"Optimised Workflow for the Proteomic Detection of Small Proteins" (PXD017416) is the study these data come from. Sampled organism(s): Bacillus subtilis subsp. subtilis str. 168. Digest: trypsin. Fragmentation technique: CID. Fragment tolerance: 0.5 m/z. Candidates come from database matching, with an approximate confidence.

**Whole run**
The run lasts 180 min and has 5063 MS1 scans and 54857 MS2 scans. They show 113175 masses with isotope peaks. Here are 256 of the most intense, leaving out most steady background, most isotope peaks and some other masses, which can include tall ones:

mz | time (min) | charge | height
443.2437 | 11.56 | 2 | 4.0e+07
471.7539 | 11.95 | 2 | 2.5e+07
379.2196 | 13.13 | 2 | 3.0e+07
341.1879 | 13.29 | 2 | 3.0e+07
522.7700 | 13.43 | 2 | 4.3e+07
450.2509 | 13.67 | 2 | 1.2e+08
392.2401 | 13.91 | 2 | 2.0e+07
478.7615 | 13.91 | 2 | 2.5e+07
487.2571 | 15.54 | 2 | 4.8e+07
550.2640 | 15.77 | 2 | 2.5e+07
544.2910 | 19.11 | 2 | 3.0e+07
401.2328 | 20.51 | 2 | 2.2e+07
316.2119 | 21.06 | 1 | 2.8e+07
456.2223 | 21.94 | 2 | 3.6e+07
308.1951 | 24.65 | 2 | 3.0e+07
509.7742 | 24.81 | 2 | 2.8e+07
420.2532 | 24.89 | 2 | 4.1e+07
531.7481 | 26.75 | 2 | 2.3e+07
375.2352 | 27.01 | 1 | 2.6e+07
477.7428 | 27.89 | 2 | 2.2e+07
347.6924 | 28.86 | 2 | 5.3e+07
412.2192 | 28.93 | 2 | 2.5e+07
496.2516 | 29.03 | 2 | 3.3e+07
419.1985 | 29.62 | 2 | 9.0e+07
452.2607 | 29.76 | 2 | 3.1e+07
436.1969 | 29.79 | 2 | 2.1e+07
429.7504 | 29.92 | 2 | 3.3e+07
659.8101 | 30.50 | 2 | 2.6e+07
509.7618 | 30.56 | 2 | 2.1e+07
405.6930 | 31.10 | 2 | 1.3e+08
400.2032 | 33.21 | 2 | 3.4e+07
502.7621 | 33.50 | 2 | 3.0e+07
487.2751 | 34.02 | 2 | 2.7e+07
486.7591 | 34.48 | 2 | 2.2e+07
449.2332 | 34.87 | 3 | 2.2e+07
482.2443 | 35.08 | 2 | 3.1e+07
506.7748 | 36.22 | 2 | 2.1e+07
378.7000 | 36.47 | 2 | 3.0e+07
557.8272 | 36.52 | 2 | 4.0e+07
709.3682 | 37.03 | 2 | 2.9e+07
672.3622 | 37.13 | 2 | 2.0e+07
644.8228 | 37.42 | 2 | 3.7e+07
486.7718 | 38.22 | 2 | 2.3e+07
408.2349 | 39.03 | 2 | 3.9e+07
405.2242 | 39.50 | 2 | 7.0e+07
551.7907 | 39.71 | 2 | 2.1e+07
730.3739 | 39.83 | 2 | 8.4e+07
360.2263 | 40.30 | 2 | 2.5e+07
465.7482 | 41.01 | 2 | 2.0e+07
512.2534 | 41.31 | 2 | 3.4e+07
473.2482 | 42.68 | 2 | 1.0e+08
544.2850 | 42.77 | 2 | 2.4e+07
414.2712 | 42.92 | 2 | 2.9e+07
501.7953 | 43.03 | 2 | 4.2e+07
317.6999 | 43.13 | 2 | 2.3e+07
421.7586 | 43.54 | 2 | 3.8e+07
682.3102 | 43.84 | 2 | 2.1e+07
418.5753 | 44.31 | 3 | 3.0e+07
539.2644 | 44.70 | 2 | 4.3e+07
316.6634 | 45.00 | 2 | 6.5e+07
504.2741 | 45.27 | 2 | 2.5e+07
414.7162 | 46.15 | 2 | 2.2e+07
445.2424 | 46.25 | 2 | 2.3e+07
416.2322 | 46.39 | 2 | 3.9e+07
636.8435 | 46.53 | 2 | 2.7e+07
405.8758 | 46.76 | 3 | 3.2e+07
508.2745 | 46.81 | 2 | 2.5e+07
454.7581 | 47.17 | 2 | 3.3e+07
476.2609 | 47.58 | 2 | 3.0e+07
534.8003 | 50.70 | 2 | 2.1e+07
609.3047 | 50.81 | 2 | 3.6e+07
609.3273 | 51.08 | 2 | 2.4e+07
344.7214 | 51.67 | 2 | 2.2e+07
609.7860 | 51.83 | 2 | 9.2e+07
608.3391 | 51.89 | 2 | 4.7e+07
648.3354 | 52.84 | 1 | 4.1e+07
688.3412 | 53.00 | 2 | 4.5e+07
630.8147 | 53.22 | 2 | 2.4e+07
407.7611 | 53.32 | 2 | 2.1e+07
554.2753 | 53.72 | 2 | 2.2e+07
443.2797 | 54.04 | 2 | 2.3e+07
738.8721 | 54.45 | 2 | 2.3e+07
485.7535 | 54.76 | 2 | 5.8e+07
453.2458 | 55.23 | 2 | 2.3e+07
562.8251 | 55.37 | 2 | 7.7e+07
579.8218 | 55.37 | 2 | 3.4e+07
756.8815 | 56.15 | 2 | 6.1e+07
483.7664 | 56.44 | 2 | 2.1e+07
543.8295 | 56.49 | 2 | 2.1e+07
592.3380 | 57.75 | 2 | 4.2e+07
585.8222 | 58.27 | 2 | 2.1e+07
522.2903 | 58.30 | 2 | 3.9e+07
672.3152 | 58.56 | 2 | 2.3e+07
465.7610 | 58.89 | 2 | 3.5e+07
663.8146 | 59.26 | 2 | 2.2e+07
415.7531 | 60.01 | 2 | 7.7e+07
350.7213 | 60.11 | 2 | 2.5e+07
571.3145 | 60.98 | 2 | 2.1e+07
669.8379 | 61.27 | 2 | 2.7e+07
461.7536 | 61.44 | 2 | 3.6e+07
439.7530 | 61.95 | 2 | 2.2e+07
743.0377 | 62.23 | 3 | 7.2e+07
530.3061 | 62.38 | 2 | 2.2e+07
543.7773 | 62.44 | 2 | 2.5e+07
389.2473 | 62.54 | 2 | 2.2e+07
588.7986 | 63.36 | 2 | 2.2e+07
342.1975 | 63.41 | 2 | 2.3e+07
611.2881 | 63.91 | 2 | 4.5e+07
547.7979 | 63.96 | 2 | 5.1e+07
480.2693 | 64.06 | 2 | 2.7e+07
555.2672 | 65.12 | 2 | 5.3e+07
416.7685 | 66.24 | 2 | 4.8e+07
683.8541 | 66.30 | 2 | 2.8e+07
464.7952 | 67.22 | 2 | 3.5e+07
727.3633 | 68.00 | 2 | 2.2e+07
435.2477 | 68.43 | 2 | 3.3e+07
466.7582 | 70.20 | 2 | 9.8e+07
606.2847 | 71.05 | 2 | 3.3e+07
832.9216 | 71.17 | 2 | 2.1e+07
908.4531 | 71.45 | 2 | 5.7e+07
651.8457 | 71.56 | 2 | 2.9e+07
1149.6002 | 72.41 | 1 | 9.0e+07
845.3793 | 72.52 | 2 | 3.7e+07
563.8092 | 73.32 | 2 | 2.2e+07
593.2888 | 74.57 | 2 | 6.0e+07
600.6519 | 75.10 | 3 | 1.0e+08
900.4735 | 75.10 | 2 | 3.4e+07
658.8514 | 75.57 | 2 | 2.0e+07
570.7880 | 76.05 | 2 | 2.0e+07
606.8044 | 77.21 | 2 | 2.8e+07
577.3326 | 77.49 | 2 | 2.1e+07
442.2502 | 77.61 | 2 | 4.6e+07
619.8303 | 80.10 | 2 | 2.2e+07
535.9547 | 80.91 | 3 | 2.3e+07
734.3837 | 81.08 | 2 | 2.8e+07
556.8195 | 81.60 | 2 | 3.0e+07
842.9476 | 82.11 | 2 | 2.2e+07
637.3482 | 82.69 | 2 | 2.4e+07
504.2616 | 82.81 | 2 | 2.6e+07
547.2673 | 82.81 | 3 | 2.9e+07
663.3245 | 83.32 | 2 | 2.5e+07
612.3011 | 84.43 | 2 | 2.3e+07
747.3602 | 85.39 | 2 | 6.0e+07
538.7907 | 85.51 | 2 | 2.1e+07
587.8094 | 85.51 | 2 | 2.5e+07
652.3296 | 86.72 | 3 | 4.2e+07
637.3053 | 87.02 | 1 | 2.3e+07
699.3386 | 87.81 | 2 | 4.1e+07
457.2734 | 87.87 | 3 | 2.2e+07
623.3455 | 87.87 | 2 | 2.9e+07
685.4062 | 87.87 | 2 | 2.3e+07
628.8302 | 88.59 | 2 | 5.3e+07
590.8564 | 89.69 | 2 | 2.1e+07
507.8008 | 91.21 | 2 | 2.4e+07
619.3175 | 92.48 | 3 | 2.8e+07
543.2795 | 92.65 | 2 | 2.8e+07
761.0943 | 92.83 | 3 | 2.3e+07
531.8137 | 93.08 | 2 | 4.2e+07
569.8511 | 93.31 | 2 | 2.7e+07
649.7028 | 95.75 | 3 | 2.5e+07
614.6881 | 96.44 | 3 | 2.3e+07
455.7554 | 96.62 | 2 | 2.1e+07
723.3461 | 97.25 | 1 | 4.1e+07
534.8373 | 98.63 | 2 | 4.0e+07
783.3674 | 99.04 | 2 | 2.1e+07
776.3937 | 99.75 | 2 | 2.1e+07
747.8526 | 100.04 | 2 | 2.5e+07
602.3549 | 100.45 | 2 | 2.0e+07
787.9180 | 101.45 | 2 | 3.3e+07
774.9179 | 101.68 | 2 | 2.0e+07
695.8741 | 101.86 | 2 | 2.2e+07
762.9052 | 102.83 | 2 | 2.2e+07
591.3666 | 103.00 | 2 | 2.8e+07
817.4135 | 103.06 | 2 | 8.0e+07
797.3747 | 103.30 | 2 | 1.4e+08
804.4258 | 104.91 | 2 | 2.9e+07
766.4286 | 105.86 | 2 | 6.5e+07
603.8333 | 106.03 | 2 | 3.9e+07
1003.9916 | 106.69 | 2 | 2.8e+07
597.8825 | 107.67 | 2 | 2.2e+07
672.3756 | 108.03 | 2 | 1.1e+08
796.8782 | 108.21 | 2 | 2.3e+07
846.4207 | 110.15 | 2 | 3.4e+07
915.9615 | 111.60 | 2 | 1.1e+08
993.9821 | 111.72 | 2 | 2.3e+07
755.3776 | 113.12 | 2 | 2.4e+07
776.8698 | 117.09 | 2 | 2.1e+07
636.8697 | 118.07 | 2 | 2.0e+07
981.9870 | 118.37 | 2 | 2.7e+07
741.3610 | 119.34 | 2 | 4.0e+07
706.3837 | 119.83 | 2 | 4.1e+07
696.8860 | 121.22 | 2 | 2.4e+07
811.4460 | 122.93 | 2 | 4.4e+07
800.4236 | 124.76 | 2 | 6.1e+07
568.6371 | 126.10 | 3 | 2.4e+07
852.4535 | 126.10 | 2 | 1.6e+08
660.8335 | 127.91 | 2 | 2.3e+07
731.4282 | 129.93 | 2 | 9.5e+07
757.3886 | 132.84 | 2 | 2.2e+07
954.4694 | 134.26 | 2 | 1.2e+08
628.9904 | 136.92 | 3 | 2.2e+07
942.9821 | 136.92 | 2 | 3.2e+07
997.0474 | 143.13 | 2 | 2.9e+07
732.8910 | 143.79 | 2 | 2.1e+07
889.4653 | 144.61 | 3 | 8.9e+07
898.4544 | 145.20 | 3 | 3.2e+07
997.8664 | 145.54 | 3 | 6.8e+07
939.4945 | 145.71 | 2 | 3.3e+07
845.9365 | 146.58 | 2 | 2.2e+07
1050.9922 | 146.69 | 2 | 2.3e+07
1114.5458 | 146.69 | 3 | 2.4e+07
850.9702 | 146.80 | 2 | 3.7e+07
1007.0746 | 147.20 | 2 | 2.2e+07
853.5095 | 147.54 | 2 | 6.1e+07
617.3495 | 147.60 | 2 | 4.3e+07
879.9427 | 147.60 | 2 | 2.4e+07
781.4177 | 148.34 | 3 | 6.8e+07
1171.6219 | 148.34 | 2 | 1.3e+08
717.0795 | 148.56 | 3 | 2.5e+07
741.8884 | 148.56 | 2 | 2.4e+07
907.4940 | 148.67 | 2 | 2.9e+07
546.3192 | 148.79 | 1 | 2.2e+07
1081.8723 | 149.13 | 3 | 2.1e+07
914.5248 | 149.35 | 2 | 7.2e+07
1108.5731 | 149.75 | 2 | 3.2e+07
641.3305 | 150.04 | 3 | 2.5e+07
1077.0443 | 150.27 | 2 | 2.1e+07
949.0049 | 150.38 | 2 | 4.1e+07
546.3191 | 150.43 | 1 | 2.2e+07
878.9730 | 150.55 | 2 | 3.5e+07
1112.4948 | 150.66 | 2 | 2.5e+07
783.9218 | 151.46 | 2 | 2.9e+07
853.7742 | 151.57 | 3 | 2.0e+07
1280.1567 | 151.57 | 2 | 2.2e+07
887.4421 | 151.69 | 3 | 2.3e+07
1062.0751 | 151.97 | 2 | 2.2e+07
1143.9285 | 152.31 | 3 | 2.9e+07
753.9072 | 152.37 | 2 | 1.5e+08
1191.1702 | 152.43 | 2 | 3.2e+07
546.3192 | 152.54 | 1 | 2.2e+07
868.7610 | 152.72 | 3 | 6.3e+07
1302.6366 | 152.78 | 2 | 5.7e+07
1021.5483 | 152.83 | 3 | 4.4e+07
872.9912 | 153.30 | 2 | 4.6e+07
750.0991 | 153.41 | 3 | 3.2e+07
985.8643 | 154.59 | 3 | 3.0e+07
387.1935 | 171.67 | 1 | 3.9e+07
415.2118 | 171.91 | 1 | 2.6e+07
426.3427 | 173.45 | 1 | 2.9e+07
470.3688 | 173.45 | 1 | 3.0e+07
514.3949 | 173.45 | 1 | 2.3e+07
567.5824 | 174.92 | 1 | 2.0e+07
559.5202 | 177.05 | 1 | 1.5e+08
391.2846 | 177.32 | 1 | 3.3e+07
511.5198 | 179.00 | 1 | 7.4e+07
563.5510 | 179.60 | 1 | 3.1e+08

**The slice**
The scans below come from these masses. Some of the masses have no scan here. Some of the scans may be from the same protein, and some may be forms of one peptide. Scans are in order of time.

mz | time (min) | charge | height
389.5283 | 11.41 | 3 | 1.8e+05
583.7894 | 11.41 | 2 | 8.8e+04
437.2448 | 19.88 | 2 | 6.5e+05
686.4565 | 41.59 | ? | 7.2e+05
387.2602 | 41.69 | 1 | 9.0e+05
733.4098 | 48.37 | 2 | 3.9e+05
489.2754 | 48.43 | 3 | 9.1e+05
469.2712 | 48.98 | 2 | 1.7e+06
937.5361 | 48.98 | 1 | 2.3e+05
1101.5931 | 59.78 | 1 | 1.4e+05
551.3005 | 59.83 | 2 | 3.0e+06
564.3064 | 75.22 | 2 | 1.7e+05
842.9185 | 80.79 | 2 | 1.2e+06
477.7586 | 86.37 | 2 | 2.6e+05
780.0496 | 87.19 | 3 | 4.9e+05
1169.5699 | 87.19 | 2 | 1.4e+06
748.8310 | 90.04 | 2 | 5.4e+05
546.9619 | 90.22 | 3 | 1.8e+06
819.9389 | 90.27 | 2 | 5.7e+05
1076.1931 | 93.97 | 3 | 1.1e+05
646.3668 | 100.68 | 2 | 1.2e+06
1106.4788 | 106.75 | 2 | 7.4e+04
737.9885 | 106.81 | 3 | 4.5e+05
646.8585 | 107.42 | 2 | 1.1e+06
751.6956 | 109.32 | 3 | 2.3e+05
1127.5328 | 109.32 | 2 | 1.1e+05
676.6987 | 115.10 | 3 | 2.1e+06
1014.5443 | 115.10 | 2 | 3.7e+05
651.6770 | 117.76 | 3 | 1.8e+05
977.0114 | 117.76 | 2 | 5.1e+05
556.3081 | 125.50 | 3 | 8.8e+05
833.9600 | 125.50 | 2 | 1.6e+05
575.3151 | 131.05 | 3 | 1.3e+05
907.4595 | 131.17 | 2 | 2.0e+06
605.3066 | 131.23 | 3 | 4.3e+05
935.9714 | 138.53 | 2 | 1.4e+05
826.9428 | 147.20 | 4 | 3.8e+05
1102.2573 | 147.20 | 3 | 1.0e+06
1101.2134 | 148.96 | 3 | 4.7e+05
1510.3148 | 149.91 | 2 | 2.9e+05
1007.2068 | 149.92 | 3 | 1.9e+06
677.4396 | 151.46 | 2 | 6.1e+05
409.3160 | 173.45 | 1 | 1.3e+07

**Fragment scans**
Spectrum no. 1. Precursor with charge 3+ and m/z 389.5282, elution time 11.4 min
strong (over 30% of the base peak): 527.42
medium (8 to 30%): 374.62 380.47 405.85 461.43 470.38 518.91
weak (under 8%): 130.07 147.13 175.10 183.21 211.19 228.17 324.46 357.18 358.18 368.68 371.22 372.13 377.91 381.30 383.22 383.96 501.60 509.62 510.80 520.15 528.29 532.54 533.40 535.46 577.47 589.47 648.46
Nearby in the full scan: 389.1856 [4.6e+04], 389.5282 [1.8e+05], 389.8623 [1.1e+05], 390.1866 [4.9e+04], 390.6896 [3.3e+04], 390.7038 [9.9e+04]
Top candidate: INEYKEQDK
Estimated confidence: very strong
Close rivals: n/a
From: Surfactin synthase subunit 3 (srfAC, Q08787)
Labelled peaks: 405.85: y6++, 470.38: y7++, 527.42: y8++, 228.17: b2, 357.18: b3, 648.46: b5, 510.80: b8++, 372.13: y3-H2O, 461.43: y7-H2O++, 380.47: b6-H2O++

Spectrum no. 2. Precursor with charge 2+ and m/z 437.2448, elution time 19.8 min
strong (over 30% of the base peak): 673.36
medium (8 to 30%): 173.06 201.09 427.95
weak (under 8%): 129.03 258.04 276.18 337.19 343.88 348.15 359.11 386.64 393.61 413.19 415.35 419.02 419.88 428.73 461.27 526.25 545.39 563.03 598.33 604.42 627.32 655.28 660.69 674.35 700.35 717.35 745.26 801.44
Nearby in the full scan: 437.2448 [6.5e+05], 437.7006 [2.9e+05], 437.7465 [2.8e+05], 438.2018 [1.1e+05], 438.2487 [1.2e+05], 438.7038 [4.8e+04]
Top candidate: TVFIHEK
Estimated confidence: very strong
Close rivals: n/a
From: Surfactin synthase subunit 3 (srfAC, Q08787)
Labelled peaks: 276.18: y2, 413.19: y3, 526.25: y4, 673.36: y5, 337.19: y5++, 386.64: y6++, 201.09: b2, 348.15: b3, 461.27: b4, 598.33: b5, 655.28: y5-H2O, 173.06: a2, 427.95: parent-H2O++, 674.35: y5 13C

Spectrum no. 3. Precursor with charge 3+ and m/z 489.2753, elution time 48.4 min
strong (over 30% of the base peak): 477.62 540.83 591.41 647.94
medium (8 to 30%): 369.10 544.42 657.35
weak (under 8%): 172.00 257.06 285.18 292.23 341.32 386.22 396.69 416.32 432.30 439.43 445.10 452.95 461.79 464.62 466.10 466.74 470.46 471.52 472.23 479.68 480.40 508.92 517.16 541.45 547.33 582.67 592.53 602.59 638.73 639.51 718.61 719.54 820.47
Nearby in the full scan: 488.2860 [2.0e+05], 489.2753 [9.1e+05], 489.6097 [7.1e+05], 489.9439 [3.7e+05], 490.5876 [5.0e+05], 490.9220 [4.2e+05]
Top candidate: GNITTHANIQGLVK
Estimated confidence: strong
Close rivals: n/a
From: Surfactin synthase subunit 3 (srfAC, Q08787)
Labelled peaks: 416.32: y4, 544.42: y5, 657.35: y6, 540.83: y10++, 591.41: y11++, 647.94: y12++, 172.00: b2, 285.18: b3, 461.79: b9++, 341.32: y3-H2O, 369.10: b4-NH3

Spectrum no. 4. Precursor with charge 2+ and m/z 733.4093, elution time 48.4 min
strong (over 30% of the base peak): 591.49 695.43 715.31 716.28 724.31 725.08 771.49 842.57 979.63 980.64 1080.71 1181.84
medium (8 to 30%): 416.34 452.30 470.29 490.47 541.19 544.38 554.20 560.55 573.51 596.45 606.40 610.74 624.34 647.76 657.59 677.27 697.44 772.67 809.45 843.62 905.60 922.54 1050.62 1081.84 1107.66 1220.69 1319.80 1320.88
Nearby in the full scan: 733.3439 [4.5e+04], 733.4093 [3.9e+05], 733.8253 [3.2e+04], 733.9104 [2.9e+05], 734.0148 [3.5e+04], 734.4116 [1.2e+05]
The same neutral mass as scan 3, in a different charge state and at about the same time. The peaks in common include that scan's y4, y5, y6, y10++ and y11++.
Top candidate: GNITTHANIQGLVK
Estimated confidence: very strong
Close rivals: n/a
From: Surfactin synthase subunit 3 (srfAC, Q08787)
Labelled peaks: 416.34: y4, 544.38: y5, 657.59: y6, 771.49: y7, 842.57: y8, 979.63: y9, 490.47: y9++, 1080.71: y10, 541.19: y10++, 1181.84: y11, 591.49: y11++, 624.34: b6, 695.43: b7, 809.45: b8, 922.54: b9, 1050.62: b10, 1107.66: b11, 1220.69: b12, 1319.80: b13, 470.29: b5-NH3, 606.40: b6-H2O, 905.60: b9-NH3, 596.45: a6, 724.31: parent-H2O++, 772.67: y7 13C, 843.62: y8 13C, 980.64: y9 13C, 1081.84: y10 13C, 1320.88: b13 13C

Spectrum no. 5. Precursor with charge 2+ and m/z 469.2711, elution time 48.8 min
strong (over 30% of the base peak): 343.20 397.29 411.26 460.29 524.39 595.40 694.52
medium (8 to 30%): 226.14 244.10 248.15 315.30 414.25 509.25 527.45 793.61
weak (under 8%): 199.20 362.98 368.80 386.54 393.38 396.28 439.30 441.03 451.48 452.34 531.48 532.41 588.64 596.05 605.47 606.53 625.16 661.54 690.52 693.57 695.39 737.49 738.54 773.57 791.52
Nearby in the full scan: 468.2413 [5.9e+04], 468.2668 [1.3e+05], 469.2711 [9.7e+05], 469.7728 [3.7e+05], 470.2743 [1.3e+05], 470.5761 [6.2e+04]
Top candidate: GSVVALYTK
Estimated confidence: very strong
Close rivals: n/a
From: Surfactin synthase subunit 3 (srfAC, Q08787)
Labelled peaks: 248.15: y2, 411.26: y3, 524.39: y4, 595.40: y5, 694.52: y6, 793.61: y7, 397.29: y7++, 441.03: y8++, 244.10: b3, 343.20: b4, 414.25: b5, 527.45: b6, 690.52: b7, 791.52: b8, 393.38: y3-H2O, 226.14: b3-H2O, 396.28: b5-H2O, 509.25: b6-H2O, 773.57: b8-H2O, 315.30: a4, 460.29: parent-H2O++, 695.39: y6 13C

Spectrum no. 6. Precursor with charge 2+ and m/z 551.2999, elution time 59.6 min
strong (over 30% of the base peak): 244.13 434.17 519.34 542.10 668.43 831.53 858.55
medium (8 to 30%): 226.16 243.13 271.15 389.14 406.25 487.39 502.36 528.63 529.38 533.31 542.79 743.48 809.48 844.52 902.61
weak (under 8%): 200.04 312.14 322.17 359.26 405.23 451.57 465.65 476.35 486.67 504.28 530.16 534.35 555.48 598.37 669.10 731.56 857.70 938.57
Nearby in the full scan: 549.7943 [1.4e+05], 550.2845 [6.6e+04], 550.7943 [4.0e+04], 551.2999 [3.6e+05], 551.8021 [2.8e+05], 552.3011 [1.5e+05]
Top candidate: AGAAYLPVDPK
Estimated confidence: very strong
Close rivals: n/a
From: Surfactin synthase subunit 3 (srfAC, Q08787)
Labelled peaks: 244.13: y2, 359.26: y3, 555.48: y5, 668.43: y6, 831.53: y7, 902.61: y8, 487.39: y9++, 200.04: b3, 271.15: b4, 434.17: b5, 743.48: b8, 858.55: b9, 226.16: y2-H2O, 529.38: b6-H2O, 243.13: a4, 406.25: a5, 542.10: parent-H2O++

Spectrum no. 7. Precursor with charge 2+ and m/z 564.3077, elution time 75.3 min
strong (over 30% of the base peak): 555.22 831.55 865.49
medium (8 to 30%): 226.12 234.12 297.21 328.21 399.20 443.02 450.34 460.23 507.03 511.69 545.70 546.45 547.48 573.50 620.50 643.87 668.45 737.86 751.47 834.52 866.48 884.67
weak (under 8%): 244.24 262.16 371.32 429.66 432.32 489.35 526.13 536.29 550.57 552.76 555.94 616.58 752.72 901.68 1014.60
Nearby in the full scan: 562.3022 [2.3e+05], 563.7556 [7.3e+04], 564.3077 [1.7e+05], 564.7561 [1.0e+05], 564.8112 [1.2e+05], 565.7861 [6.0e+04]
Compared with scan 6, the neutral mass is about 26.02 Da heavier. Recurring here: scan 6's y2, y6 and y7. Moved by the same mass: scan 6's b3 to 226.12, b4 to 297.21, b5 to 460.23.
Top candidate: (+26)-AGAAYLPVDPK
Estimated confidence: strong
Close rivals: n/a
From: Surfactin synthase subunit 3 (srfAC, Q08787)
Labelled peaks: 244.24: y2, 668.45: y6, 831.55: y7, 226.12: b3, 297.21: b4, 460.23: b5, 573.50: b6, 507.03: y10-H2O++, 751.47: b8-H2O, 432.32: a5

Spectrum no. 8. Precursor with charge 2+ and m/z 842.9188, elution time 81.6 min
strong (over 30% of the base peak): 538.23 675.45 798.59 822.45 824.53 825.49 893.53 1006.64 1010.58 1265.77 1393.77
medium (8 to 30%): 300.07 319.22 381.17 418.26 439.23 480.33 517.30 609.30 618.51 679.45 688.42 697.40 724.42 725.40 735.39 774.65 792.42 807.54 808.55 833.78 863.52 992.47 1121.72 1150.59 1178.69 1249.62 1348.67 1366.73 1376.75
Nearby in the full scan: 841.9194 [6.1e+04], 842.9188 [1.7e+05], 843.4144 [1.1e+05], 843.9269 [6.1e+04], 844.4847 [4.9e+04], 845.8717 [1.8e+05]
Top candidate: YQQSGDLAFGTVVSGR
Estimated confidence: very strong
Close rivals: n/a
From: Surfactin synthase subunit 3 (srfAC, Q08787)
Labelled peaks: 319.22: y3, 418.26: y4, 517.30: y5, 618.51: y6, 675.45: y7, 822.45: y8, 893.53: y9, 1006.64: y10, 1121.72: y11, 1178.69: y12, 1265.77: y13, 1393.77: y14, 697.40: y14++, 679.45: b6, 792.42: b7, 863.52: b8, 1010.58: b9, 1366.73: b13, 1376.75: y14-NH3, 688.42: y14-H2O++, 992.47: b9-H2O, 1150.59: b11-H2O, 1249.62: b12-H2O, 1348.67: b13-H2O, 833.78: parent-H2O++

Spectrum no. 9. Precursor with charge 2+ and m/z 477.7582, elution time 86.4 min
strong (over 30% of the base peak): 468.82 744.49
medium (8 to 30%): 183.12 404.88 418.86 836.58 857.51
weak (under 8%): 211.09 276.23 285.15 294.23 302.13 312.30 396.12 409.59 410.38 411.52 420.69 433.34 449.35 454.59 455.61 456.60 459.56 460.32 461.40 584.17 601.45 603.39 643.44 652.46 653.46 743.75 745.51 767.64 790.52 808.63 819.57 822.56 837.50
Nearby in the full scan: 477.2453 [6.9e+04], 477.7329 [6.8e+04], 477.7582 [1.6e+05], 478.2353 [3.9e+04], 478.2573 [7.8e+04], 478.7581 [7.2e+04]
Top candidate: PLTYWFK
Estimated confidence: very strong
Close rivals: n/a
From: Surfactin synthase subunit 3 (srfAC, Q08787)
Labelled peaks: 744.49: y5, 857.51: y6, 211.09: b2, 312.30: b3, 808.63: b6, 790.52: b6-H2O, 183.12: a2, 468.82: parent-H2O++, 745.51: y5 13C

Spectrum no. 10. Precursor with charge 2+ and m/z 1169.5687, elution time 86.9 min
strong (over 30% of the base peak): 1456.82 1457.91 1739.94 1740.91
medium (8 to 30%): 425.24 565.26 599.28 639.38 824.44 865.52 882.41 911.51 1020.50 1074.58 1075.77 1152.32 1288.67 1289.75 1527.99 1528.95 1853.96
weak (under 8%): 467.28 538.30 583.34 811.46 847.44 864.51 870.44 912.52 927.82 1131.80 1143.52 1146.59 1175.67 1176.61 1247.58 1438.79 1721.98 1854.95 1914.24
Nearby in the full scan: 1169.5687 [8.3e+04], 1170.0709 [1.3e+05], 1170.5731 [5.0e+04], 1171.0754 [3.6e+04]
Top candidate: EAVNANPDAPALTYSGQTLSYR
Estimated confidence: very strong
Close rivals: n/a
From: Surfactin synthase subunit 3 (srfAC, Q08787)
Labelled peaks: 425.24: y3, 538.30: y4, 639.38: y5, 824.44: y7, 911.51: y8, 1074.58: y9, 1175.67: y10, 1288.67: y11, 1456.82: y13, 1527.99: y14, 1739.94: y16, 870.44: y16++, 1853.96: y17, 927.82: y17++, 599.28: b6, 811.46: b8, 882.41: b9, 1438.79: y13-H2O, 1721.98: y16-H2O, 467.28: b5-H2O, 864.51: b9-H2O, 865.52: b9-NH3, 1146.59: b12-NH3, 1247.58: b13-NH3, 912.52: y8 13C, 1075.77: y9 13C, 1176.61: y10 13C, 1457.91: y13 13C, 1528.95: y14 13C, 1740.91: y16 13C, 1854.95: y17 13C

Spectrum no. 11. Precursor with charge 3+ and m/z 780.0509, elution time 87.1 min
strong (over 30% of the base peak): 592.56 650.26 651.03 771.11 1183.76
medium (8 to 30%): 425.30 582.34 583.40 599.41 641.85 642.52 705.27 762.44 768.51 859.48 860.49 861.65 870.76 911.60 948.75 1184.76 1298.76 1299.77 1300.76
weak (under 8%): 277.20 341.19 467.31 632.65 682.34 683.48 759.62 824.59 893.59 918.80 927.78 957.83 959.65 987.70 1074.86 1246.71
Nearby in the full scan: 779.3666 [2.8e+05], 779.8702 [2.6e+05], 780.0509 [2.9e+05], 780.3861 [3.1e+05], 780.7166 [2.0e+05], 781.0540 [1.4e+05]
Same neutral mass as scan 10, in a different charge state and at about the same time. The peaks in common include that scan's b6, y3, y7, y8, y9, y16++ and y17++.
Top candidate: EAVNANPDAPALTYSGQTLSYR
Estimated confidence: strong
Close rivals: n/a
From: Surfactin synthase subunit 3 (srfAC, Q08787)
Labelled peaks: 425.30: y3, 824.59: y7, 911.60: y8, 1074.86: y9, 870.76: y16++, 927.78: y17++, 599.41: b6, 957.83: b19++, 893.59: y8-H2O, 467.31: b5-H2O, 1246.71: b13-H2O, 948.75: b19-H2O++, 582.34: b12++ or b6-NH3

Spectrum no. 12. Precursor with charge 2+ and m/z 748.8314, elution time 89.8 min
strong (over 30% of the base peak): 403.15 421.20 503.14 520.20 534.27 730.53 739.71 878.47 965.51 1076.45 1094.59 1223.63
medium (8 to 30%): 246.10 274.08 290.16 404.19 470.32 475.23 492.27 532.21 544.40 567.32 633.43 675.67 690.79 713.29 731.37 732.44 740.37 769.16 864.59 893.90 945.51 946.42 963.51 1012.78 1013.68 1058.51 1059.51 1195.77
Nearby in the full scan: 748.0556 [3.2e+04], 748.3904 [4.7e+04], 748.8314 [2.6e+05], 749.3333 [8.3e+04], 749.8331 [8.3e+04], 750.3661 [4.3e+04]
Top candidate: C(cam)LEESMNVIMDR
Estimated confidence: very strong
Close rivals: n/a
From: Surfactin synthase subunit 3 (srfAC, Q08787)
Labelled peaks: 290.16: y2, 421.20: y3, 534.27: y4, 633.43: y5, 878.47: y7, 965.51: y8, 1094.59: y9, 1223.63: y10, 274.08: b2, 403.15: b3, 532.21: b4, 963.51: b8, 1076.45: b9, 945.51: b8-H2O, 946.42: b8-NH3, 1058.51: b9-H2O, 246.10: a2, 739.71: parent-H2O++

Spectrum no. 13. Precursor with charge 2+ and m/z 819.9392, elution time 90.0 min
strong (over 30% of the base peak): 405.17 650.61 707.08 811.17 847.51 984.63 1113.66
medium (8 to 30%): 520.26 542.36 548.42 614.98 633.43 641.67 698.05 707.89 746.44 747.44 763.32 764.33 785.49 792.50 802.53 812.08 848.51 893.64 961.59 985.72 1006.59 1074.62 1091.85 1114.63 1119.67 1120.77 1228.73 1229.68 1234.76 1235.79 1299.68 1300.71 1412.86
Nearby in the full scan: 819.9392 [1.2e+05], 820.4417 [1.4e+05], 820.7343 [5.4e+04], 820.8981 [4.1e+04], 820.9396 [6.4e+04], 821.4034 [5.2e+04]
Top candidate: LIIADEHTLLDTER
Estimated confidence: very strong
Close rivals: n/a
From: Surfactin synthase subunit 3 (srfAC, Q08787)
Labelled peaks: 405.17: y3, 520.26: y4, 633.43: y5, 746.44: y6, 847.51: y7, 984.63: y8, 1113.66: y9, 1228.73: y10, 614.98: y10++, 1299.68: y11, 650.61: y11++, 1412.86: y12, 707.08: y12++, 792.50: b7, 893.64: b8, 1006.59: b9, 1119.67: b10, 1234.76: b11, 698.05: y12-H2O++, 811.17: parent-H2O++, 747.44: y6 13C, 848.51: y7 13C, 985.72: y8 13C, 1114.63: y9 13C, 1120.77: b10 13C, 1229.68: y10 13C, 1235.79: b11 13C, 1300.71: y11 13C

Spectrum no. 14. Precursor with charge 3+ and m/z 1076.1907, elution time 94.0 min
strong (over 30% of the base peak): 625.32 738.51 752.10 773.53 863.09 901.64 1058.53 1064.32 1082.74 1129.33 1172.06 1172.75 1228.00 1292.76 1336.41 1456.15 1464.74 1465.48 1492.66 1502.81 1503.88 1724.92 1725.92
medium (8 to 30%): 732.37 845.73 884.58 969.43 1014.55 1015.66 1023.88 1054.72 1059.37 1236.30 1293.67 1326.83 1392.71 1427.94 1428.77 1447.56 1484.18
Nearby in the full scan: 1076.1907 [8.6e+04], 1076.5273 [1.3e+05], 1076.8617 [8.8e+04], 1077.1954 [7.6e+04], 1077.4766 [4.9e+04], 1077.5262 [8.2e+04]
Top candidate: (cam)-LQEQSLQSEPHQYVPLYDIQSQADQPK
Estimated confidence: weak
Close rivals: n/a
From: Surfactin synthase subunit 3 (srfAC, Q08787), if the peptide is right
Labelled peaks: 773.53: y7, 901.64: y8, 1014.55: y9, 1502.81: y13, 752.10: y13++, 1064.32: y18++, 1172.06: y20++, 1236.30: y21++, 1336.41: y23++, 1464.74: y25++, 884.58: b7, 1724.92: b14, 863.09: b14++, 1228.00: b20++, 1492.66: b25++, 625.32: b5-H2O, 738.51: b6-H2O, 1292.76: y11 or y22++, 1503.88: y13 13C, 1725.92: b14 13C

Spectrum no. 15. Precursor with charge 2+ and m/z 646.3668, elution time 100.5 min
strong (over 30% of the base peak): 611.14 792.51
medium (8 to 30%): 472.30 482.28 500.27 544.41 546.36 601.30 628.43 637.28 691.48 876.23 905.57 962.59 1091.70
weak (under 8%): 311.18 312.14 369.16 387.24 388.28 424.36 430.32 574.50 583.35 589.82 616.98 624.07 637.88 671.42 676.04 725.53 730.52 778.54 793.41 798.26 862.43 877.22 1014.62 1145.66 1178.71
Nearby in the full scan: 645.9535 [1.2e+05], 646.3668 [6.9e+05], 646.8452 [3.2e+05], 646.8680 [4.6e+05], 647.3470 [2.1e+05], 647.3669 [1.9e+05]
Top candidate: LSEGITFNGLLK
Estimated confidence: very strong
Close rivals: n/a
From: Surfactin synthase subunit 3 (srfAC, Q08787)
Labelled peaks: 430.32: y4, 544.41: y5, 691.48: y6, 792.51: y7, 905.57: y8, 962.59: y9, 1091.70: y10, 546.36: y10++, 1178.71: y11, 589.82: y11++, 387.24: b4, 500.27: b5, 601.30: b6, 862.43: b8, 1145.66: b11, 312.14: b3-H2O, 369.16: b4-H2O, 482.28: b5-H2O, 583.35: b6-H2O, 730.52: b7-H2O, 1014.62: b10-H2O, 472.30: a5, 637.28: parent-H2O++, 793.41: y7 13C

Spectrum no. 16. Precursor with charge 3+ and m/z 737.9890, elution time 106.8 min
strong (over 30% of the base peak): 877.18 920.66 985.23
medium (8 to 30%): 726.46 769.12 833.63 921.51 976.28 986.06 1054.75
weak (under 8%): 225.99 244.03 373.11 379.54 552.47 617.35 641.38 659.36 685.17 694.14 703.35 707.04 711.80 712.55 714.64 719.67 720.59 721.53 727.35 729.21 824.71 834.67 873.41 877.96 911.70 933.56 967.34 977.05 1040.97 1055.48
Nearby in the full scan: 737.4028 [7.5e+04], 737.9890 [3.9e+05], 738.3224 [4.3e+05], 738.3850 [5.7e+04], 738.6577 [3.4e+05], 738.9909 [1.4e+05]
Top candidate: NEESSENGFDMVDVHVFEK
Estimated confidence: very strong
Close rivals: n/a
From: Surfactin synthase subunit 3 (srfAC, Q08787)
Labelled peaks: 659.36: y5, 873.41: y7, 552.47: y9++, 711.80: y12++, 769.12: y13++, 833.63: y14++, 877.18: y15++, 920.66: y16++, 985.23: y17++, 244.03: b2, 373.11: b3, 225.99: b2-H2O

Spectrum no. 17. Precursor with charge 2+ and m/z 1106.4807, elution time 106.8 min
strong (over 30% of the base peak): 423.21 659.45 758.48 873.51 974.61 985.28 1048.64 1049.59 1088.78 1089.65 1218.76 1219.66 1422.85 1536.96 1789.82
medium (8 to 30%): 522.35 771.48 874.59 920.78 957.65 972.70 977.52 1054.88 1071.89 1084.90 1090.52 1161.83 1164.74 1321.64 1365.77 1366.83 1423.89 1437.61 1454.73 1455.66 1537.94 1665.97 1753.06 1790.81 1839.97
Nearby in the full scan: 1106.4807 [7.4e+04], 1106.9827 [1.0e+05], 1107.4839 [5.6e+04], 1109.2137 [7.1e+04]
The same neutral mass as scan 16, in a different charge state and at about the same time. Shared peaks include that scan's y5, y7, y16++ and y17++.
Top candidate: NEESSENGFDMVDVHVFEK
Estimated confidence: very strong
Close rivals: n/a
From: Surfactin synthase subunit 3 (srfAC, Q08787)
Labelled peaks: 423.21: y3, 522.35: y4, 659.45: y5, 758.48: y6, 873.51: y7, 972.70: y8, 1218.76: y10, 1365.77: y11, 1422.85: y12, 1536.96: y13, 1665.97: y14, 1753.06: y15, 1839.97: y16, 920.78: y16++, 985.28: y17++, 1454.73: b13, 1789.82: b16, 977.52: b9-NH3, 1321.64: b12-H2O, 1437.61: b13-NH3, 874.59: y7 13C, 1219.66: y10 13C, 1423.89: y12 13C, 1455.66: b13 13C, 1537.94: y13 13C, 1790.81: b16 13C

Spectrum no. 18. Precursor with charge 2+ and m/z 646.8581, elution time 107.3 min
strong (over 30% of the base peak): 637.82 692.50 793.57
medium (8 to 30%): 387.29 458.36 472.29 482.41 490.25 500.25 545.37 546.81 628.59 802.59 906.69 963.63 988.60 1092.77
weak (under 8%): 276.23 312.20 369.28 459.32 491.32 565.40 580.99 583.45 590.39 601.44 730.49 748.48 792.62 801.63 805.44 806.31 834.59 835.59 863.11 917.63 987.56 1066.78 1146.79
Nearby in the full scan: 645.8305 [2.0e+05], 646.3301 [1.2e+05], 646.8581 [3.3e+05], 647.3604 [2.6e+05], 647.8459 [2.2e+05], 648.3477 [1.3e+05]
Relative to scan 15, this peptide measures about 0.98 Da heavier. Recurring here: that scan's b4, b5, b6 and y10++.
Top candidate: LSEGITFN(deam)GLLK
Estimated confidence: strong
Close rivals: n/a
From: Surfactin synthase subunit 3 (srfAC, Q08787)
Labelled peaks: 545.37: y5, 692.50: y6, 793.57: y7, 906.69: y8, 963.63: y9, 1092.77: y10, 546.81: y10++, 590.39: y11++, 387.29: b4, 500.25: b5, 601.44: b6, 748.48: b7, 1146.79: b11, 312.20: b3-H2O, 369.28: b4-H2O, 583.45: b6-H2O, 730.49: b7-H2O, 472.29: a5, 482.41: b5-H2O or y9++, 637.82: parent-H2O++

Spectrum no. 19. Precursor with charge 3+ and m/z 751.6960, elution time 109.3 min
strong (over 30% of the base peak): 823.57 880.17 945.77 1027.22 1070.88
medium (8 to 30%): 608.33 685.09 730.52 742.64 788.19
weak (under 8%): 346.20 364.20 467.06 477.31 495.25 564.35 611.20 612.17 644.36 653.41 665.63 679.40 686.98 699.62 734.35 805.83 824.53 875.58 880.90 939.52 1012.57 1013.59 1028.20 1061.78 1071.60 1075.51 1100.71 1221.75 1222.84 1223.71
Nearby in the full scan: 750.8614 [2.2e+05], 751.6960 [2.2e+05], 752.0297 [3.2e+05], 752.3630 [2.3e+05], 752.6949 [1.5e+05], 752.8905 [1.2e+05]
Top candidate: ISYMLADSAAAC(cam)LLTHQEMK
Estimated confidence: strong
Close rivals: n/a
From: Surfactin synthase subunit 3 (srfAC, Q08787)
Labelled peaks: 686.98: y12++, 730.52: y13++, 788.19: y14++, 823.57: y15++, 880.17: y16++, 945.77: y17++, 1027.22: y18++, 1070.88: y19++, 364.20: b3, 495.25: b4, 608.33: b5, 679.40: b6, 346.20: b3-H2O, 477.31: b4-H2O

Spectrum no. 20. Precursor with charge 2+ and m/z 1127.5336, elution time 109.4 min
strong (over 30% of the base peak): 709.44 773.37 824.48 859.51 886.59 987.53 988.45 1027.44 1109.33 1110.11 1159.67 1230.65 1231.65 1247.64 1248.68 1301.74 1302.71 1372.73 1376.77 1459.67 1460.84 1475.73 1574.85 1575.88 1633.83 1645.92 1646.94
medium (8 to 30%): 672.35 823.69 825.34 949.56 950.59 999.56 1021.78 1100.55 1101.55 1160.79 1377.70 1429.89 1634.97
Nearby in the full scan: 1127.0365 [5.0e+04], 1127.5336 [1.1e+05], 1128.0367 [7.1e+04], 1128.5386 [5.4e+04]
Top candidate: ISYMLADSAAAC(cam)LLTHQEMK isolated at M+1
Estimated confidence: weak
Close rivals: n/a
From: Surfactin synthase subunit 3 (srfAC, Q08787), if the peptide is right
Labelled peaks: 672.35: y5, 773.37: y6, 886.59: y7, 999.56: y8, 1159.67: y9, 1230.65: y10, 1301.74: y11, 1372.73: y12, 1459.67: y13, 1574.85: y14, 1645.92: y15, 823.69: y15++, 1160.79: y9 13C, 1231.65: y10 13C, 1302.71: y11 13C, 1460.84: y13 13C, 1575.88: y14 13C, 1646.94: y15 13C

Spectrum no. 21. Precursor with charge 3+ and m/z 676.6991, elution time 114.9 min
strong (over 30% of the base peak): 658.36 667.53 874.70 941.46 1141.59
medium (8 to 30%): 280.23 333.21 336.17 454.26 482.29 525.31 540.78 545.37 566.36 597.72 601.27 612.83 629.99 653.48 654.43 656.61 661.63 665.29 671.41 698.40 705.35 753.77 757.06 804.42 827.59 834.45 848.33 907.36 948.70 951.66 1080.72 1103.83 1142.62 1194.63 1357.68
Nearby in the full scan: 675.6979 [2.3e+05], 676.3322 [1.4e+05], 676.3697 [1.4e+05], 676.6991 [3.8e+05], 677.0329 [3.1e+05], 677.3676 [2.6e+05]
Top candidate: LIDHIIVFENYPLQDAK
Estimated confidence: very strong
Close rivals: n/a
From: Surfactin synthase subunit 3 (srfAC, Q08787)
Labelled peaks: 333.21: y3, 671.41: y6, 336.17: y6++, 834.45: y7, 612.83: y10++, 705.35: b6, 804.42: b7, 951.66: b8, 1080.72: b9, 540.78: b9++, 1194.63: b10, 597.72: b10++, 1357.68: b11, 848.33: b14++, 941.46: b16++, 653.48: y11-H2O++ or y6-H2O

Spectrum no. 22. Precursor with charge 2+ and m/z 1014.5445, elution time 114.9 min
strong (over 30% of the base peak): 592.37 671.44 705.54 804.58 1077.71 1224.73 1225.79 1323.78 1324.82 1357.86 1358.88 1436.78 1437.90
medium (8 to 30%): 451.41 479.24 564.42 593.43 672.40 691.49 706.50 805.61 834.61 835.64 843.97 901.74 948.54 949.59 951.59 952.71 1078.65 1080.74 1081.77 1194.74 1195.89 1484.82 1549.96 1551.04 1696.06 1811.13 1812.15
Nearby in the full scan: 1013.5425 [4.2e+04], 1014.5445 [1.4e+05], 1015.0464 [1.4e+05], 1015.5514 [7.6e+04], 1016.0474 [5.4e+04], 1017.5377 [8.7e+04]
Same neutral mass as scan 21, in a different charge state and at about the same time. Recurring here: that scan's b6, b7, b8, b9, b10, b11, y6 and y7.
Top candidate: LIDHIIVFENYPLQDAK
Estimated confidence: very strong
Close rivals: n/a
From: Surfactin synthase subunit 3 (srfAC, Q08787)
Labelled peaks: 671.44: y6, 834.61: y7, 948.54: y8, 1077.71: y9, 1224.73: y10, 1323.78: y11, 1436.78: y12, 1549.96: y13, 843.97: y14++, 901.74: y15++, 479.24: b4, 592.37: b5, 705.54: b6, 804.58: b7, 951.59: b8, 1080.74: b9, 1194.74: b10, 1357.86: b11, 1696.06: b14, 1811.13: b15, 451.41: a4, 564.42: a5, 593.43: b5 13C, 672.40: y6 13C, 706.50: b6 13C, 805.61: b7 13C, 835.64: y7 13C, 949.59: y8 13C, 952.71: b8 13C, 1078.65: y9 13C, 1081.77: b9 13C, 1195.89: b10 13C, 1225.79: y10 13C, 1324.82: y11 13C, 1358.88: b11 13C, 1437.90: y12 13C, 1551.04: y13 13C, 1812.15: b15 13C

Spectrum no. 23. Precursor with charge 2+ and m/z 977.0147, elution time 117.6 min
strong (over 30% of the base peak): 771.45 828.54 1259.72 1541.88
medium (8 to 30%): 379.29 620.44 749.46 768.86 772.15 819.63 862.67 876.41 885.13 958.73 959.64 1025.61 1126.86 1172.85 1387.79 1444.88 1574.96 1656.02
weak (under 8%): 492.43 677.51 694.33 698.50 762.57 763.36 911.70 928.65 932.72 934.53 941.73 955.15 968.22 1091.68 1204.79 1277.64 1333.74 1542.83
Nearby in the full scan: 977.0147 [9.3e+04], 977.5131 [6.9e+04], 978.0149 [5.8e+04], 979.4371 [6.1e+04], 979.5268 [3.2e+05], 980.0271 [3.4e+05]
Top candidate: AILNPGQSFYLEQITMK
Estimated confidence: very strong
Close rivals: n/a
From: Surfactin synthase subunit 3 (srfAC, Q08787)
Labelled peaks: 379.29: y3, 620.44: y5, 749.46: y6, 862.67: y7, 1025.61: y8, 1172.85: y9, 1259.72: y10, 1387.79: y11, 1444.88: y12, 1541.88: y13, 771.45: y13++, 1656.02: y14, 828.54: y14++, 885.13: y15++, 941.73: y16++, 928.65: b9, 1091.68: b10, 1204.79: b11, 1333.74: b12, 1574.96: b14, 762.57: y13-H2O++, 819.63: y14-H2O++, 932.72: y16-H2O++, 677.51: b7-NH3, 911.70: b9-NH3, 968.22: parent-H2O++, 1542.83: y13 13C

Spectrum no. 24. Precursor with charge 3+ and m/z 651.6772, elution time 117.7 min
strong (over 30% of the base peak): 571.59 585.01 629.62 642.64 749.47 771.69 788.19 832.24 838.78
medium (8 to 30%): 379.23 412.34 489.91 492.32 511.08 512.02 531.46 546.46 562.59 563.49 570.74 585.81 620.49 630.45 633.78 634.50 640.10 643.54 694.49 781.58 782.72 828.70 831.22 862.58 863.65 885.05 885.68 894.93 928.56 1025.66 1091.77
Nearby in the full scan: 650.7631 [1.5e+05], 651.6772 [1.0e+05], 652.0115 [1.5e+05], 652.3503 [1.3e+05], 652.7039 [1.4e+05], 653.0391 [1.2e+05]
Same neutral mass as scan 23, at another charge and at about the same time. Recurring here: scan 23's y3, y5, y6, y7, y8, y13++, y14++ and y15++.
Top candidate: AILNPGQSFYLEQITMK
Estimated confidence: very strong
Close rivals: n/a
From: Surfactin synthase subunit 3 (srfAC, Q08787)
Labelled peaks: 379.23: y3, 492.32: y4, 620.49: y5, 749.47: y6, 862.58: y7, 1025.66: y8, 771.69: y13++, 828.70: y14++, 885.05: y15++, 412.34: b4, 781.58: b8, 928.56: b9, 1091.77: b10, 546.46: b10++, 788.19: b14++, 838.78: b15++, 694.49: b7 or y11++, 863.65: y7 13C

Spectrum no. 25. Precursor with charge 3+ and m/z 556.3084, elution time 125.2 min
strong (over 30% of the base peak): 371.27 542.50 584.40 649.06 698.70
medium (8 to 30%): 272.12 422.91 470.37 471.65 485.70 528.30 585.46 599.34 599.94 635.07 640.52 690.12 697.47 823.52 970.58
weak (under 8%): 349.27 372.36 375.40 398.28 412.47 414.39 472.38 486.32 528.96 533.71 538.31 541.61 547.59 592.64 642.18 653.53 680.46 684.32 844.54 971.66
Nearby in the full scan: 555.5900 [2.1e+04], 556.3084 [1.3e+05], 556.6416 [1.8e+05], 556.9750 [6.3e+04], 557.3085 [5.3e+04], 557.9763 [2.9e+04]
Top candidate: GVEHMVGLFINVVPR
Estimated confidence: very strong
Close rivals: n/a
From: Surfactin synthase subunit 3 (srfAC, Q08787)
Labelled peaks: 272.12: y2, 371.27: y3, 470.37: y4, 584.40: y5, 697.47: y6, 349.27: y6++, 844.54: y7, 422.91: y7++, 823.52: b8, 412.47: b8++, 970.58: b9, 485.70: b9++, 542.50: b10++, 599.34: b11++, 649.06: b12++, 698.70: b13++, 680.46: y6-NH3, 372.36: y3 13C, 585.46: y5 13C, 971.66: b9 13C

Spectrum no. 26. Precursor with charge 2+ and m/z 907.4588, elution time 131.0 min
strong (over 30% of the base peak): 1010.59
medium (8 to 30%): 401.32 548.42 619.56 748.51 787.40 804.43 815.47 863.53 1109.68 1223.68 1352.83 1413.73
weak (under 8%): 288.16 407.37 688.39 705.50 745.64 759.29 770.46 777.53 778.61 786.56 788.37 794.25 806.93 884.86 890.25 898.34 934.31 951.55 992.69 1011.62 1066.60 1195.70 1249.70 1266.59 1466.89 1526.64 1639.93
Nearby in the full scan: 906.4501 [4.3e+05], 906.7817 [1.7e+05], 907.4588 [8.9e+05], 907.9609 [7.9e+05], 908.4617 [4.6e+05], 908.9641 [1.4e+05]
Top candidate: LAYNENVFDEAFILR
Estimated confidence: very strong
Close rivals: n/a
From: Surfactin synthase subunit 3 (srfAC, Q08787)
Labelled peaks: 288.16: y2, 401.32: y3, 548.42: y4, 619.56: y5, 748.51: y6, 863.53: y7, 1010.59: y8, 1109.68: y9, 1223.68: y10, 1352.83: y11, 1466.89: y12, 815.47: y13++, 705.50: b6, 804.43: b7, 951.55: b8, 1066.60: b9, 1195.70: b10, 1266.59: b11, 1413.73: b12, 1526.64: b13, 1639.93: b14, 992.69: y8-H2O, 688.39: b6-NH3, 786.56: b7-H2O, 787.40: b7-NH3, 1249.70: b11-NH3, 788.37: b7-NH3 13C, 1011.62: y8 13C

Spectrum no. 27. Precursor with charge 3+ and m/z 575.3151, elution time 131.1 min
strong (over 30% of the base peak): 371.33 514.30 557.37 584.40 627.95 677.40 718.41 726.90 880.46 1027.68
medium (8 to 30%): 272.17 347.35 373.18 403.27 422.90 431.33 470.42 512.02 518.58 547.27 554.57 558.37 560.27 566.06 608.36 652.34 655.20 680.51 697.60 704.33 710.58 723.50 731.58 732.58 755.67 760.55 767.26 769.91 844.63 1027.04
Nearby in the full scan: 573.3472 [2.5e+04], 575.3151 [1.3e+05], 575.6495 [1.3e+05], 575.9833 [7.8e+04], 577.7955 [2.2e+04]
Top candidate: (cam)-GVEHMVGLFINVVPR
Estimated confidence: weak
Close rivals: GVEH(cam)MVGLFINVVPR [very weak]
Same sequence; the site is what is uncertain.
From: Surfactin synthase subunit 3 (srfAC, Q08787), if the peptide is right
Labelled peaks, assuming the first: 272.17: y2, 371.33: y3, 470.42: y4, 584.40: y5, 697.60: y6, 844.63: y7, 422.90: y7++, 557.37: y10++, 710.58: b6, 767.26: b7, 880.46: b8, 1027.68: b9, 514.30: b9++, 627.95: b11++, 677.40: b12++, 726.90: b13++, 680.51: y6-NH3

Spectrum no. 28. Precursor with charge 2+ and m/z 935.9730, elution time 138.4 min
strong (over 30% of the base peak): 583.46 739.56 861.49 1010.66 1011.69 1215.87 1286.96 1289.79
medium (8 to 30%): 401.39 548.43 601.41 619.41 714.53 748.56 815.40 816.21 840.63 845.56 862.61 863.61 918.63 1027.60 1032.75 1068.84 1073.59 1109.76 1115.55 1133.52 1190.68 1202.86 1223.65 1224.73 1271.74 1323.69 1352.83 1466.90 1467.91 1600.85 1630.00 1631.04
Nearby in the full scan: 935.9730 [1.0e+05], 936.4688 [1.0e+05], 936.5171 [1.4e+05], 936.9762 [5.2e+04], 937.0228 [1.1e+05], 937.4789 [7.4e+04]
Compared with scan 26, this peptide measures about 57.03 Da heavier. Recurring here: that scan's y5, y6, y7, y8, y9, y10, y11 and y12. Moved by the same mass: scan 26's b7 to 861.49, b11 to 1323.69.
Top candidate: (cam)-LAYNENVFDEAFILR
Estimated confidence: moderate
Close rivals: n/a
From: Surfactin synthase subunit 3 (srfAC, Q08787), if the peptide is right
Labelled peaks: 401.39: y3, 548.43: y4, 619.41: y5, 748.56: y6, 863.61: y7, 1010.66: y8, 1109.76: y9, 1223.65: y10, 1352.83: y11, 1466.90: y12, 1630.00: y13, 861.49: b7, 1323.69: b11, 601.41: y5-H2O, 845.56: y7-H2O, 862.61: b7 13C, 1011.69: y8 13C, 1224.73: y10 13C, 1467.91: y12 13C, 1631.04: y13 13C

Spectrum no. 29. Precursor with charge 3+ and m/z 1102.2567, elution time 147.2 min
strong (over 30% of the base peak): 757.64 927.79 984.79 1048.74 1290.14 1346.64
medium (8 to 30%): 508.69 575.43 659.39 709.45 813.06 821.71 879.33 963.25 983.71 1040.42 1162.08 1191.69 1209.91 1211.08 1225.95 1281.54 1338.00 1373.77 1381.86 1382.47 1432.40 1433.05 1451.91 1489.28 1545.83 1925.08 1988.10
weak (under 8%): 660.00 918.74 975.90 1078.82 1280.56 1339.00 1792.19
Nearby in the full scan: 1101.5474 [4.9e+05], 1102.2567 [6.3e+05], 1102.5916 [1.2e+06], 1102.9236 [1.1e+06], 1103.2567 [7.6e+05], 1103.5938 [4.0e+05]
Top candidate: SQLLTAIQQLIQNPDQPVSTINLVDDRER
Estimated confidence: very strong
Close rivals: n/a
From: Surfactin synthase subunit 3 (srfAC, Q08787)
Labelled peaks: 575.43: y4, 659.39: y11++, 757.64: y13++, 821.71: y14++, 879.33: y15++, 927.79: y16++, 984.79: y17++, 1048.74: y18++, 1162.08: y20++, 1225.95: y21++, 1290.14: y22++, 1346.64: y23++, 1381.86: y24++, 1432.40: y25++, 1489.28: y26++, 1545.83: y27++, 983.71: b9, 1209.91: b11, 1338.00: b12, 1451.91: b13, 1792.19: b16, 1988.10: b18, 918.74: y16-H2O++, 975.90: y17-H2O++, 1078.82: b10-H2O, 1211.08: b11 13C, 1339.00: b12 13C

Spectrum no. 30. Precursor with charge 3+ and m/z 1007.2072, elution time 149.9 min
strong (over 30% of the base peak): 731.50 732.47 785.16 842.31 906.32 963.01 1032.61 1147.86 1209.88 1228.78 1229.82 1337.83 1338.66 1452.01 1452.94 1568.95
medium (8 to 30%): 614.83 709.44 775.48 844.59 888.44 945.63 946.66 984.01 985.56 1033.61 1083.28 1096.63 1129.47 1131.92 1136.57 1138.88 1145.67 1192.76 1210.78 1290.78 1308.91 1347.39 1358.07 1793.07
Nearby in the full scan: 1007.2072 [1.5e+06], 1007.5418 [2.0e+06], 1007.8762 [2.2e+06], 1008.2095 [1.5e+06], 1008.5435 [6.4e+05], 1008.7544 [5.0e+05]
Compared with scan 29, the neutral mass is about 285.15 Da lighter. Shared peaks include that scan's b11, b12 and b13. Shifted by that mass, divided by the ion's charge: scan 29's y16++ to 785.16 (y14++ here), y17++ to 842.31 (y15++ here), y18++ to 906.32 (y16++ here), y21++ to 1083.28 (y19++ here).
Top candidate: SQLLTAIQQLIQNPDQPVSTINLVDDR
Estimated confidence: very strong
Close rivals: n/a
From: Surfactin synthase subunit 3 (srfAC, Q08787)
Labelled peaks: 731.50: y6, 844.59: y7, 945.63: y8, 1032.61: y9, 1228.78: y11, 1568.95: y14, 785.16: y14++, 842.31: y15++, 906.32: y16++, 1083.28: y19++, 1096.63: b10, 1209.88: b11, 1337.83: b12, 1452.01: b13, 1192.76: b11-NH3, 732.47: y6 13C, 946.66: y8 13C, 1033.61: y9 13C

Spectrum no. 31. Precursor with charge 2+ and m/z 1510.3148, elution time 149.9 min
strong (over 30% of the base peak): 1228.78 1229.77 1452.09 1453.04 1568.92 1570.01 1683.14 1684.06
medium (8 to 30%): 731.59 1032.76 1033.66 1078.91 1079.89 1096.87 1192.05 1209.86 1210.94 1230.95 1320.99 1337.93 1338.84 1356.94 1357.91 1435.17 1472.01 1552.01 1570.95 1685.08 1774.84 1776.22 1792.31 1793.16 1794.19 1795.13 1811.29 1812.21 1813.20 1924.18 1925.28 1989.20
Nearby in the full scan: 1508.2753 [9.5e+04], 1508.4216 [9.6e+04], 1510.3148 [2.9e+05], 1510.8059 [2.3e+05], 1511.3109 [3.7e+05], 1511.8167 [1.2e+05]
The same neutral mass as scan 30, in a different charge state and at about the same time. Recurring here: that scan's b10, b11, b12, b13, y6, y9, y11 and y14.
Top candidate: SQLLTAIQQLIQNPDQPVSTINLVDDR
Estimated confidence: strong
Close rivals: n/a
From: Surfactin synthase subunit 3 (srfAC, Q08787)
Labelled peaks: 731.59: y6, 1032.76: y9, 1228.78: y11, 1356.94: y12, 1472.01: y13, 1568.92: y14, 1683.14: y15, 1811.29: y16, 1924.18: y17, 1096.87: b10, 1209.86: b11, 1337.93: b12, 1452.09: b13, 1792.31: b16, 1338.84: y12-H2O, 1552.01: y14-NH3, 1793.16: y16-H2O, 1078.91: b10-H2O, 1192.05: b11-H2O, 1320.99: b12-NH3, 1033.66: y9 13C, 1210.94: b11 13C, 1229.77: y11 13C, 1357.91: y12 13C, 1453.04: b13 13C, 1684.06: y15 13C, 1794.19: y16-H2O 13C, 1925.28: y17 13C

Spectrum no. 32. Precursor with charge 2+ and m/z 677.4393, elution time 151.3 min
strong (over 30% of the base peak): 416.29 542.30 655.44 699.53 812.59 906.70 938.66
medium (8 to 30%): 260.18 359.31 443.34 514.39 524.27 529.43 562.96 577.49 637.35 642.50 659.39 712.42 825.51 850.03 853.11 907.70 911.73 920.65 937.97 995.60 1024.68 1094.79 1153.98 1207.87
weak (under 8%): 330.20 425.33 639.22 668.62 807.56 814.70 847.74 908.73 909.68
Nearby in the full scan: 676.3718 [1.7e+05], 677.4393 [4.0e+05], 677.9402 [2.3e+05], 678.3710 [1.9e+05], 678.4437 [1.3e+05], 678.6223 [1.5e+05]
Top candidate: SLELVIGILGVLK
Estimated confidence: very strong
Close rivals: n/a
From: Surfactin synthase subunit 3 (srfAC, Q08787)
Labelled peaks: 260.18: y2, 359.31: y3, 416.29: y4, 529.43: y5, 642.50: y6, 699.53: y7, 812.59: y8, 911.73: y9, 1024.68: y10, 1153.98: y11, 577.49: y11++, 330.20: b3, 443.34: b4, 542.30: b5, 655.44: b6, 712.42: b7, 825.51: b8, 938.66: b9, 995.60: b10, 1094.79: b11, 1207.87: b12, 425.33: b4-H2O, 524.27: b5-H2O, 637.35: b6-H2O, 807.56: b8-H2O, 920.65: b9-H2O, 514.39: a5, 668.62: parent-H2O++

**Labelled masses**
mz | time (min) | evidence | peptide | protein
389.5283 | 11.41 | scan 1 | INEYKEQDK | srfAC
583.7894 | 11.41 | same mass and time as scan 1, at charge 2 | INEYKEQDK | srfAC
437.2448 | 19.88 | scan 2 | TVFIHEK | srfAC
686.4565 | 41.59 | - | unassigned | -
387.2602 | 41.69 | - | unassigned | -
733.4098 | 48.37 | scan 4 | GNITTHANIQGLVK | srfAC
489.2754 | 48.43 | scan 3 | GNITTHANIQGLVK | srfAC
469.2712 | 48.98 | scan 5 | GSVVALYTK | srfAC
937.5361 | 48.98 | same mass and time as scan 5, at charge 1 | GSVVALYTK | srfAC
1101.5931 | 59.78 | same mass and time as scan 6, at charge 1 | AGAAYLPVDPK | srfAC
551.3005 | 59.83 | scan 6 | AGAAYLPVDPK | srfAC
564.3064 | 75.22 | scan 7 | (+26)-AGAAYLPVDPK | srfAC
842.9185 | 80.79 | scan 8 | YQQSGDLAFGTVVSGR | srfAC
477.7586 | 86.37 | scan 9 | PLTYWFK | srfAC
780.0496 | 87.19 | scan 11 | EAVNANPDAPALTYSGQTLSYR | srfAC
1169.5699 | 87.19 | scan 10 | EAVNANPDAPALTYSGQTLSYR | srfAC
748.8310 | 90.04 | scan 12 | C(cam)LEESMNVIMDR | srfAC
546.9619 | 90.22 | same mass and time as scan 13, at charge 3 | LIIADEHTLLDTER | srfAC
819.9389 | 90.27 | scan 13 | LIIADEHTLLDTER | srfAC
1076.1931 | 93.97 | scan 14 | (cam)-LQEQSLQSEPHQYVPLYDIQSQADQPK (only a guess) | srfAC, if the peptide is right
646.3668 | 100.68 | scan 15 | LSEGITFNGLLK | srfAC
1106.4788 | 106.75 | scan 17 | NEESSENGFDMVDVHVFEK | srfAC
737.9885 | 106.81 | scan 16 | NEESSENGFDMVDVHVFEK | srfAC
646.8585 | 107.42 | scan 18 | LSEGITFN(deam)GLLK | srfAC
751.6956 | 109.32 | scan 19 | ISYMLADSAAAC(cam)LLTHQEMK | srfAC
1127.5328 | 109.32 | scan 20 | ISYMLADSAAAC(cam)LLTHQEMK isolated at M+1 (uncertain) | srfAC, if the peptide is right
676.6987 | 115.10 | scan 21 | LIDHIIVFENYPLQDAK | srfAC
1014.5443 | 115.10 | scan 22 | LIDHIIVFENYPLQDAK | srfAC
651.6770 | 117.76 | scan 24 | AILNPGQSFYLEQITMK | srfAC
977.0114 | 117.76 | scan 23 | AILNPGQSFYLEQITMK | srfAC
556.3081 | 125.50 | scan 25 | GVEHMVGLFINVVPR | srfAC
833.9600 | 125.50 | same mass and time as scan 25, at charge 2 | GVEHMVGLFINVVPR | srfAC
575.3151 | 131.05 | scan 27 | (cam)-GVEHMVGLFINVVPR (only a guess) | srfAC, if the peptide is right
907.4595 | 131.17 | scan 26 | LAYNENVFDEAFILR | srfAC
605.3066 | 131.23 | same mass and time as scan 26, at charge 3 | LAYNENVFDEAFILR | srfAC
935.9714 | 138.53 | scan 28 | (cam)-LAYNENVFDEAFILR (uncertain) | srfAC, if the peptide is right
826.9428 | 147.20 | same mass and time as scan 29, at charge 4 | SQLLTAIQQLIQNPDQPVSTINLVDDRER | srfAC
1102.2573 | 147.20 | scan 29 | SQLLTAIQQLIQNPDQPVSTINLVDDRER | srfAC
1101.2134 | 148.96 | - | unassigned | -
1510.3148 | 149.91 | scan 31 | SQLLTAIQQLIQNPDQPVSTINLVDDR | srfAC
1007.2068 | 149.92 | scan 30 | SQLLTAIQQLIQNPDQPVSTINLVDDR | srfAC
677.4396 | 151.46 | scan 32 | SLELVIGILGVLK | srfAC
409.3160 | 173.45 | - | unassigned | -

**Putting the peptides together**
- Scans 1, 2, 3, 4, 5, 6, 7, 8, 9, 10, 11, 12, 13, 15, 16, 17, 18, 19, 21, 22, 23, 24, 25, 26, 29, 30, 31 and 32: 20 peptides of Surfactin synthase subunit 3 (srfAC, Q08787). These scans cover residues 26-42, 51-62, 68-74, 107-115, 269-284, 290-304, 308-319, 348-383, 402-416, 419-447, 465-493, 514-522, 524-547, 553-572, 624-637 and 675-688 of its 1275 residues. Scans 14, 20, 27 and 28 may belong here too.